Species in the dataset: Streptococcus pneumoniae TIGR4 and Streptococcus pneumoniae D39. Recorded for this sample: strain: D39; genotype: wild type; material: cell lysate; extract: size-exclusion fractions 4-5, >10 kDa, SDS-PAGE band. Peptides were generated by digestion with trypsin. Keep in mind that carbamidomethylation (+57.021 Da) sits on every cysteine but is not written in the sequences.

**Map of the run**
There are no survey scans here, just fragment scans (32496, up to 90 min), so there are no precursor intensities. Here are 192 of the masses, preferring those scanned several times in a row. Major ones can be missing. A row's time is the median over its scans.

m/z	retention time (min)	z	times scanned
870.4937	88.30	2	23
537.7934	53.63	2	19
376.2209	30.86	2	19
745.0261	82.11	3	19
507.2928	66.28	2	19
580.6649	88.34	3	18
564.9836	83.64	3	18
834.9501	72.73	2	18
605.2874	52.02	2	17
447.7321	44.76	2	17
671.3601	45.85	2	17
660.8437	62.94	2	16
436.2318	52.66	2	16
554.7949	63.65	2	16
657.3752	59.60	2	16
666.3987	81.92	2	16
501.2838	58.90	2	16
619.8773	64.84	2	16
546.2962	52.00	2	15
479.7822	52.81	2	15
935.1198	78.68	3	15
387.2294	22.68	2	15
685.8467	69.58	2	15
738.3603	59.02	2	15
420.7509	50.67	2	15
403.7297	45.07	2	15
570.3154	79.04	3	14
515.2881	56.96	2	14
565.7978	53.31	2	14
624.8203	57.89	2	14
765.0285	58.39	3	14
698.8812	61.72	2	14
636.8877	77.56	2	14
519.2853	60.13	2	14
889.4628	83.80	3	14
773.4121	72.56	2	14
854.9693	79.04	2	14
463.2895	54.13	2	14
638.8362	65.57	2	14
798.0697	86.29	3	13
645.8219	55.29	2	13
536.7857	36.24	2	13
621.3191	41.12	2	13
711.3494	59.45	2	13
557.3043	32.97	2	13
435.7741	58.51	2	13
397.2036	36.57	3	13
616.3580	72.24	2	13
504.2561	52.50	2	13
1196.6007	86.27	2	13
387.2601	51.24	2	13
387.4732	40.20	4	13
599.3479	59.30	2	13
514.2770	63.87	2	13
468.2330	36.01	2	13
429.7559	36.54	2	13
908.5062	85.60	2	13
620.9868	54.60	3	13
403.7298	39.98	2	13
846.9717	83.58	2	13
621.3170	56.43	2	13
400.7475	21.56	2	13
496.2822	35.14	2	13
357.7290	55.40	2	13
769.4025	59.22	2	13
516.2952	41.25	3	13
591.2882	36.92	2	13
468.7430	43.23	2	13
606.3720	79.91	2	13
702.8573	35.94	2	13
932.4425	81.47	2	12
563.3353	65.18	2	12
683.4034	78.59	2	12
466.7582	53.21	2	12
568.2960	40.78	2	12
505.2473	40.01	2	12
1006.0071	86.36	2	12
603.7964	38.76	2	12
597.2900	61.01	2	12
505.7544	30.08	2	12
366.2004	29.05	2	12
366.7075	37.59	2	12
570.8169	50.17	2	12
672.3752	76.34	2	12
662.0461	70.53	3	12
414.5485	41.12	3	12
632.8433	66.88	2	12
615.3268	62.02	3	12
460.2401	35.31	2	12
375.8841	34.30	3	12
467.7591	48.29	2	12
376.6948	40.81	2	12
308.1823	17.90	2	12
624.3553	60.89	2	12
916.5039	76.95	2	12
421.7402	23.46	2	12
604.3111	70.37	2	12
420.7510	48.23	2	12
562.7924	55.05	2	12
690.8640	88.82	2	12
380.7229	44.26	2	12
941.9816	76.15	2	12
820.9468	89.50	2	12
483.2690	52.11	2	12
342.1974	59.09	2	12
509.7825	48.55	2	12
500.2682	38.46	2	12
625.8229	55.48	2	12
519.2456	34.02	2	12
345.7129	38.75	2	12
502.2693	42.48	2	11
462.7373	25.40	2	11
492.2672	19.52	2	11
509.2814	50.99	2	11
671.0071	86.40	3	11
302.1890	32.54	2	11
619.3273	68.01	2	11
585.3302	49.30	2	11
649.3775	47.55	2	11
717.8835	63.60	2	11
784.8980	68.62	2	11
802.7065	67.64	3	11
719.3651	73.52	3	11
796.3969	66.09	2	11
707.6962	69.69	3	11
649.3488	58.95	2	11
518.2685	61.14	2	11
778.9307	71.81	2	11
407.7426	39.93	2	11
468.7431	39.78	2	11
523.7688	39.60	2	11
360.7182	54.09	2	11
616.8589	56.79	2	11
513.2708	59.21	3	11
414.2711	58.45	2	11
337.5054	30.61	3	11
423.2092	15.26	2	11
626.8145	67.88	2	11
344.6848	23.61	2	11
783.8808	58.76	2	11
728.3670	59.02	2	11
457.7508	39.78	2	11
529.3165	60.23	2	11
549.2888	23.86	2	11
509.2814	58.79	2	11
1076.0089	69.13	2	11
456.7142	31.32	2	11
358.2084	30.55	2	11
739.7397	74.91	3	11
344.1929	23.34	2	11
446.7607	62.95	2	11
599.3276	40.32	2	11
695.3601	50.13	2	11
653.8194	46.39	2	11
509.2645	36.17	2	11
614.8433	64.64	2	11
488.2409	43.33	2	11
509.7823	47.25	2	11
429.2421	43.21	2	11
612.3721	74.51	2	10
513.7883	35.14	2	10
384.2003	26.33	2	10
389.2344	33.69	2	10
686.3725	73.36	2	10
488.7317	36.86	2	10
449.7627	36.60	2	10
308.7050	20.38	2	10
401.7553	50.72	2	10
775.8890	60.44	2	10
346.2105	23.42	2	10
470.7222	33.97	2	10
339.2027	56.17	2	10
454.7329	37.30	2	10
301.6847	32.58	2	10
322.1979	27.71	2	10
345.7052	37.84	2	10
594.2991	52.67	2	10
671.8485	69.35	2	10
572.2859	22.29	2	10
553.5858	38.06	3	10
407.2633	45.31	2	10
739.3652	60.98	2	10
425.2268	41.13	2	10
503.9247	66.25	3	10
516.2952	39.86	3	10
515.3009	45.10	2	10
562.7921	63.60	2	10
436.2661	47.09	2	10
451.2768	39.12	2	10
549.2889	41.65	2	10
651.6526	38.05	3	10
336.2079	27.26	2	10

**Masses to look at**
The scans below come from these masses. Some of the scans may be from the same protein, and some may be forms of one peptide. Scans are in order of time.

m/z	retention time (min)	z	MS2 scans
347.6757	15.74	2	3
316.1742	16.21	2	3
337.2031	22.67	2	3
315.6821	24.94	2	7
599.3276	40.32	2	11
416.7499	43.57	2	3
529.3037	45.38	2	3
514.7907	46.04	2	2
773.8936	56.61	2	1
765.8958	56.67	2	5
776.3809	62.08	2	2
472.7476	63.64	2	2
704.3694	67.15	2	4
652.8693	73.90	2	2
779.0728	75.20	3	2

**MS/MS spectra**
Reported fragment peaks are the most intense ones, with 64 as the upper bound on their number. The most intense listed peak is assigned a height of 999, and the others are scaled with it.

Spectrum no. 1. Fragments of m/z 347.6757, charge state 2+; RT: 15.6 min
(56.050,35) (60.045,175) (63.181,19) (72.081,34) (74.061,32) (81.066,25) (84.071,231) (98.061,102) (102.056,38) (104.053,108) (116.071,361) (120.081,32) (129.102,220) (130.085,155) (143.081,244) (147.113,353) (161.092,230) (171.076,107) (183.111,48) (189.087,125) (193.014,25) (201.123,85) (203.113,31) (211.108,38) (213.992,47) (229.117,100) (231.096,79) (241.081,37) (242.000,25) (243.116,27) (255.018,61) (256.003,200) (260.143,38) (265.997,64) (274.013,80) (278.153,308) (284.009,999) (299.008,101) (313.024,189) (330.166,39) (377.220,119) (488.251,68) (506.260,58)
Peak assignments: no ion series assigned
Top hit: unknown

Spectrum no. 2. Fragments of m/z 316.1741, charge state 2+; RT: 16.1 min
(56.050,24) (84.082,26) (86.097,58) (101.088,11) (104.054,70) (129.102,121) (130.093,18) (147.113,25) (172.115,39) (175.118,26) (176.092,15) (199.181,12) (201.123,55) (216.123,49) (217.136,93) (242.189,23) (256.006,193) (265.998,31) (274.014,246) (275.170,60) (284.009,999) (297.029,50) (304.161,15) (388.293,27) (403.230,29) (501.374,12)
Peak assignments: no ion series assigned
Top hit: no confident match

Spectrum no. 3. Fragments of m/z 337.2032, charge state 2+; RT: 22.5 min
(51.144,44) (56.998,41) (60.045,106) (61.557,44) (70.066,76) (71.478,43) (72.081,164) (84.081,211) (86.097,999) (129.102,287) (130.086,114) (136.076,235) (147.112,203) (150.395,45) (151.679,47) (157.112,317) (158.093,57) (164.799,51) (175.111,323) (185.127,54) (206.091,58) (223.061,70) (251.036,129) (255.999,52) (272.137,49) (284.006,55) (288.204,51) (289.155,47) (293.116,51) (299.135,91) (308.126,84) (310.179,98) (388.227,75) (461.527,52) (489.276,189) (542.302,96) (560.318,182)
Peak assignments: no ion series assigned
Top hit: none found

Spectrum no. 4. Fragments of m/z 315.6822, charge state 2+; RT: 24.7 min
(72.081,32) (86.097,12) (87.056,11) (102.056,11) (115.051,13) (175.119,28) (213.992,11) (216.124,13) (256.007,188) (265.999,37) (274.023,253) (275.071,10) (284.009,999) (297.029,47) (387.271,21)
Peak assignments: no ion series assigned
Top hit: unknown

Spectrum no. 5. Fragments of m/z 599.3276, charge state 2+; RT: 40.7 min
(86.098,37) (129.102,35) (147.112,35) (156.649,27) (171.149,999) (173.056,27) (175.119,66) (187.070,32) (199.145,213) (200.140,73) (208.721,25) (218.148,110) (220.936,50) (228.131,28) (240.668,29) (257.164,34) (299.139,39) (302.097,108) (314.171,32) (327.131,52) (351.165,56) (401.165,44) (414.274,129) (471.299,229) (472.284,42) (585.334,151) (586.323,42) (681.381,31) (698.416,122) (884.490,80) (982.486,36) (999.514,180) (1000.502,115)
Peak assignments: 147.112 is y1; 218.148 is y2; 414.274 is y4; 471.299 is y5; 585.334 is y6; 698.416 is y7; 884.490 is y9; 999.514 is y10; 199.145 is b2; 314.171 is b3; 129.102 is y1-18; 200.140 is y2-18; 681.381 is y7-17; 982.486 is y10-17; 171.149 is a2; 173.056 is internal-DG; 187.070 is internal-GE; 302.097 is internal-DGE; 401.165 is internal-VDGE; 86.098 is imm L/I
Top hit: VVDGELNGPVAK (very high)
From: Aspartate--tRNA ligase (aspS, Q97ND6)

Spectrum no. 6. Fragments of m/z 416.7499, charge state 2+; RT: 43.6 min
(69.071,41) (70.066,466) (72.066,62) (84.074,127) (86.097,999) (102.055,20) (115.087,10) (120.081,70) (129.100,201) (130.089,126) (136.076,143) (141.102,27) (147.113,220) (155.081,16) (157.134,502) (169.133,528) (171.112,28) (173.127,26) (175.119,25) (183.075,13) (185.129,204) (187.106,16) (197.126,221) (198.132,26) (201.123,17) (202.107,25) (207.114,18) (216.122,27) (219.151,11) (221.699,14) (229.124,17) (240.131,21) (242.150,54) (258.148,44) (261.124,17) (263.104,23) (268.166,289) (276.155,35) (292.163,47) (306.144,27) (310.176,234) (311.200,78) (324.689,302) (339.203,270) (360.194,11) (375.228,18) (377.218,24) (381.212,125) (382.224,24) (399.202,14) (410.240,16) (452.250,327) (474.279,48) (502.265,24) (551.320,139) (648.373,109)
Peak assignments: 147.113 is y1; 310.176 is y2; 381.212 is y3; 452.250 is y4; 551.320 is y5; 648.373 is y6; 324.689 is y6^2; 185.129 is b2; 292.163 is y2-18; 157.134 is a2; 171.112 is internal-VA; 242.150 is internal-VAA; 268.166 is internal-APV; 306.144 is internal-AAY; 339.203 is internal-APVA; 502.265 is internal-PVAAY; 70.066 is imm P; 86.097 is imm L/I; 136.076 is imm Y
Top hit: IAPVAAYK (very high)
From: Iron-compound ABC transporter, iron compound-binding protein (SPD_0915, A0A0H2ZRN8)

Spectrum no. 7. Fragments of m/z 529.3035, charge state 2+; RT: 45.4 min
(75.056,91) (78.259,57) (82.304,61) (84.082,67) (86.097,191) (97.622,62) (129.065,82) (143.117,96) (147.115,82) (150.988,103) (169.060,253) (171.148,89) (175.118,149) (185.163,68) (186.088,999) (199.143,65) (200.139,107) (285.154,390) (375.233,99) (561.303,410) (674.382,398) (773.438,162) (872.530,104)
Peak assignments: 175.118 is y1; 375.233 is y3; 561.303 is y5; 674.382 is y6; 773.438 is y7; 872.530 is y8; 186.088 is b2; 285.154 is b3; 169.060 is b2-17; 171.148 is internal-VV-28; 199.143 is internal-VV; 86.097 is imm L/I
Top hit: GQVVIGETVR (very high)
From: ABC transporter, ATP-binding protein (SP_1553, A0A0H2UR20)

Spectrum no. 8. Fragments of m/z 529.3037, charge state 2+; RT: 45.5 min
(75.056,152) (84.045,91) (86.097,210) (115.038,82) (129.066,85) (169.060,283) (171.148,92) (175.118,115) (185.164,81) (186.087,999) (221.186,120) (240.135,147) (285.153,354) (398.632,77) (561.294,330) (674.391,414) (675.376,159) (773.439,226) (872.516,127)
Same precursor as scan 7 and at about the same time. Recurring here: that scan's b2, b3, y1, y5, y6, y7 and y8.
Peak assignments: 175.118 is y1; 561.294 is y5; 674.391 is y6; 773.439 is y7; 872.516 is y8; 186.087 is b2; 285.153 is b3; 169.060 is b2-17; 84.045 is imm E-18; 86.097 is imm L/I
Top hit: GQVVIGETVR (very high)
From: ABC transporter, ATP-binding protein (SP_1553, A0A0H2UR20)

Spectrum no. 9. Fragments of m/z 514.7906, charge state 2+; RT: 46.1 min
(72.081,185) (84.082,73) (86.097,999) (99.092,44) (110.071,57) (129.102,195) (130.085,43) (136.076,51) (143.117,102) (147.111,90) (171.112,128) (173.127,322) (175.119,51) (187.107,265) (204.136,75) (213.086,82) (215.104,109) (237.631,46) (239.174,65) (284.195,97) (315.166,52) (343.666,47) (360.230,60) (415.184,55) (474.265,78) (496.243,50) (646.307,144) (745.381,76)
Peak assignments: 147.111 is y1; 204.136 is y2; 474.265 is y5; 646.307 is y7; 745.381 is y8; 171.112 is b2; 284.195 is b3; 129.102 is y1-18; 130.085 is y1-17; 187.107 is y2-17; 143.117 is a2; 72.081 is imm V; 84.082 is imm K-17; 86.097 is imm L/I
Top hit: IGIVGDNGVGK (very high)
From: ABC transporter, ATP-binding protein (SP_1553, A0A0H2UR20)

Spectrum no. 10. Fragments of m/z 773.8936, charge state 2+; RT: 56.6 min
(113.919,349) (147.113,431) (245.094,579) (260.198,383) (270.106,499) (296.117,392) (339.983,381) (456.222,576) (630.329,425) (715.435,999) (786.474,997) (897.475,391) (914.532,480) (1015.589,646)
Peak assignments: 147.113 is y1; 260.198 is y2; 715.435 is y7; 786.474 is y8; 914.532 is y9; 1015.589 is y10; 270.106 is b3-18; 245.094 is internal-PM[Oxidation]
Top hit: ATDPM[Oxidation]TQAPSTVALK (very high)
From: Aspartate--tRNA ligase (aspS, Q97ND6)

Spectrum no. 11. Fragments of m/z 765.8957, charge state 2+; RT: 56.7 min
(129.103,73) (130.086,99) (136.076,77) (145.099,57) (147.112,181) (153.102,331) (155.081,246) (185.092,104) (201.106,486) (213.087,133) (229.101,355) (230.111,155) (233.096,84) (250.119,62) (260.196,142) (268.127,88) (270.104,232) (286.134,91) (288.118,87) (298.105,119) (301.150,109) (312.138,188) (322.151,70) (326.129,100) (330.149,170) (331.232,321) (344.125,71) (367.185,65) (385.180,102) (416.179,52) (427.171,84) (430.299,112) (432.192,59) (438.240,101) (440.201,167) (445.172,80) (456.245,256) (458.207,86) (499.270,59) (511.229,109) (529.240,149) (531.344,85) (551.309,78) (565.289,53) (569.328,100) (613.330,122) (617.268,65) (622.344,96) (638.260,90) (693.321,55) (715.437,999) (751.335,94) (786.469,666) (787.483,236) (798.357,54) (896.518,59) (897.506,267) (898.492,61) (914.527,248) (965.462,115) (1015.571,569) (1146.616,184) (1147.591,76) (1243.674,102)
Against scan 10, the neutral mass is about 16.00 Da lighter. Recurring here: scan 10's y1, y2, y7, y8, y9 and y10.
Peak assignments: 147.112 is y1; 260.196 is y2; 331.232 is y3; 430.299 is y4; 531.344 is y5; 715.437 is y7; 786.469 is y8; 914.527 is y9; 1015.571 is y10; 1146.616 is y11; 1243.674 is y12; 622.344 is y12^2; 288.118 is b3; 617.268 is b6; 129.103 is y1-18; 130.086 is y1-17; 896.518 is y9-18; 897.506 is y9-17; 565.289 is y11-17^2; 613.330 is y12-18^2; 155.081 is b2-18; 270.104 is b3-18; 798.357 is b8-18; 145.099 is a2; 185.092 is internal-PS; 201.106 is internal-PM-28; 213.087 is internal-DP; 229.101 is internal-PM; 230.111 is internal-TQ; 233.096 is internal-MT; 301.150 is internal-TQA; 312.138 is internal-PMT-18; 330.149 is internal-PMT; 344.125 is internal-DPM; 432.192 is internal-MTQA; 445.172 is internal-TDPM; 456.245 is internal-PSTVA; 458.207 is internal-PMTQ; 529.240 is internal-PMTQA; 569.328 is internal-PSTVAL
Top hit: ATDPMTQAPSTVALK (very high)
From: Aspartate--tRNA ligase (aspS, Q97ND6)

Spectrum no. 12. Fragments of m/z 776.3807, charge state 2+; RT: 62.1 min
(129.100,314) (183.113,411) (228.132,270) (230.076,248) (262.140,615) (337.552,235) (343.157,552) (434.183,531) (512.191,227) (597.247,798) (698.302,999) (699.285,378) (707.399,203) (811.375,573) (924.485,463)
Peak assignments: 262.140 is y2; 434.183 is y4; 597.247 is y5; 698.302 is y6; 811.375 is y7; 228.132 is b2; 343.157 is b3; 129.100 is y1-18; 512.191 is b5-17; 230.076 is internal-ND
Top hit: INDADVIITYGDDK (very high)
From: Iron-compound ABC transporter, iron compound-binding protein (SPD_0915, A0A0H2ZRN8)

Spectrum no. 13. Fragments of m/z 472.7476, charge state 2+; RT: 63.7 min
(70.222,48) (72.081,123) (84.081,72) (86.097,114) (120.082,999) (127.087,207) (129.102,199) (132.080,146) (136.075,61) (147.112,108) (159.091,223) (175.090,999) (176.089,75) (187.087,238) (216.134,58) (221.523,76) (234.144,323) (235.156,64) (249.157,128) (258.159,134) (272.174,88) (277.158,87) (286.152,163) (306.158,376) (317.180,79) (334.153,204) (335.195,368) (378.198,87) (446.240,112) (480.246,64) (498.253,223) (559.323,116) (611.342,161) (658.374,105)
Peak assignments: 147.112 is y1; 234.144 is y2; 335.195 is y3; 498.253 is y4; 611.342 is y5; 334.153 is b2; 129.102 is y1-18; 216.134 is y2-18; 317.180 is y3-18; 480.246 is y4-18; 306.158 is a2; 378.198 is internal-IYT; 84.081 is imm K-17; 86.097 is imm L/I; 120.082 is imm F; 136.075 is imm Y; 159.091 is imm W
Top hit: FWIYTSK (very high)
From: Iron-compound ABC transporter, iron compound-binding protein (SPD_0915, A0A0H2ZRN8)

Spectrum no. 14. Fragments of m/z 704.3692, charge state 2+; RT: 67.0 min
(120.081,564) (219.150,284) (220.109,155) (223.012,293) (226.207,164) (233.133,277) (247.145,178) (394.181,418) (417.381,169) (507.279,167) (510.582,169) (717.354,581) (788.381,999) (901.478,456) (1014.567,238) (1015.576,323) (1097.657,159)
Peak assignments: 717.354 is y6; 901.478 is y8; 1014.567 is y9; 247.145 is b2; 394.181 is b3; 219.150 is a2; 120.081 is imm F
Top hit: FVM[Oxidation]LLAGEENIR (high)
From: Aspartate--tRNA ligase (aspS, Q97ND6)

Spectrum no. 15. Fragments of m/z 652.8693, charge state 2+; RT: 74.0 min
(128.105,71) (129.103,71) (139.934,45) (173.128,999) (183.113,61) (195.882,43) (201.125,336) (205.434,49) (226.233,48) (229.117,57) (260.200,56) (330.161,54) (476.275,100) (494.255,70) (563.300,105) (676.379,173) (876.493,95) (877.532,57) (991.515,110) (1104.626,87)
Peak assignments: 260.200 is y2; 476.275 is y4; 563.300 is y5; 676.379 is y6; 876.493 is y8; 991.515 is y9; 1104.626 is y10; 201.125 is b2; 129.103 is y1-18; 183.113 is b2-18; 173.128 is a2; 229.117 is internal-LD
Top hit: TVLDTVLSSELK (very high)
From: ABC transporter, ATP-binding protein (SP_1553, A0A0H2UR20)

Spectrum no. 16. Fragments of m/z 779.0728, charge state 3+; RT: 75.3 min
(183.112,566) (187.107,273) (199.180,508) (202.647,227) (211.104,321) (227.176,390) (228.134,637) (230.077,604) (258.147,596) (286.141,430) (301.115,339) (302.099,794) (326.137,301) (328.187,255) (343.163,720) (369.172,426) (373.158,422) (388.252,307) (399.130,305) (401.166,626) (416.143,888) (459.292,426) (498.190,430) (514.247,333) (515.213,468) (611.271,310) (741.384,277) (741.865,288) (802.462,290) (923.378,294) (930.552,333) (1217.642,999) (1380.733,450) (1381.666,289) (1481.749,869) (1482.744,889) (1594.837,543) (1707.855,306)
Peak assignments: 388.252 is y3; 459.292 is y4; 802.462 is y7; 930.552 is y8; 1217.642 is y11; 1481.749 is y13; 1594.837 is y14; 228.134 is b2; 343.163 is b3; 741.384 is b7; 258.147 is y2-17; 211.104 is b2-17; 326.137 is b3-17; 611.271 is b6-17; 286.141 is internal-ADV; 301.115 is internal-NDA; 302.099 is internal-DAD; 328.187 is internal-DVI; 401.166 is internal-DADV; 416.143 is internal-NDAD; 1482.744 is y13 M+1
Top hit: INDADVIITYGDDKTLEALQK (low); or INDADVIITYGDDKTIEALQK (low)
The I/L forms fit the peaks equally well.
From: Iron-compound ABC transporter, iron compound-binding protein (SPD_0915, A0A0H2ZRN8)

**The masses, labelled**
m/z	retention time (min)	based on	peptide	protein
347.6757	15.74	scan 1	unknown	-
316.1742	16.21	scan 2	unknown	-
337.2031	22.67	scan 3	unknown	-
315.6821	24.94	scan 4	unknown	-
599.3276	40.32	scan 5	VVDGELNGPVAK	aspS
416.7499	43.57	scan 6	IAPVAAYK	Iron-compound ABC transporter, iron compound-binding protein (A0A0H2ZRN8)
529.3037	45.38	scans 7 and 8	GQVVIGETVR	ABC transporter, ATP-binding protein (A0A0H2UR20)
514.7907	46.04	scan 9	IGIVGDNGVGK	ABC transporter, ATP-binding protein (A0A0H2UR20)
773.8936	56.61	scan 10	ATDPM[Oxidation]TQAPSTVALK	aspS
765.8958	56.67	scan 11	ATDPMTQAPSTVALK	aspS
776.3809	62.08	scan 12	INDADVIITYGDDK	Iron-compound ABC transporter, iron compound-binding protein (A0A0H2ZRN8)
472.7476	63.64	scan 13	FWIYTSK	Iron-compound ABC transporter, iron compound-binding protein (A0A0H2ZRN8)
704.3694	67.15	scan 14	FVM[Oxidation]LLAGEENIR	aspS
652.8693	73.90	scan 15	TVLDTVLSSELK	ABC transporter, ATP-binding protein (A0A0H2UR20)
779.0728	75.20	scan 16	INDADVIITYGDDKTLEALQK (I or L uncertain)	Iron-compound ABC transporter, iron compound-binding protein (A0A0H2ZRN8)

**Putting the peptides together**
- Scans 5, 10, 11 and 14: 3 peptides of Aspartate--tRNA ligase (aspS, Q97ND6). These scans cover residues 354-365, 533-544 and 555-569 of its 587 residues.
- Scans 6, 12, 13 and 16: 4 peptides of Iron-compound ABC transporter, iron compound-binding protein (SPD_0915, A0A0H2ZRN8). These scans cover residues 147-154, 222-228 and 267-287 of its 341 residues.
- Scans 7, 8, 9 and 15: 3 peptides of ABC transporter, ATP-binding protein (SP_1553, A0A0H2UR20). These scans cover residues 84-95, 345-355 and 371-380 of its 623 residues.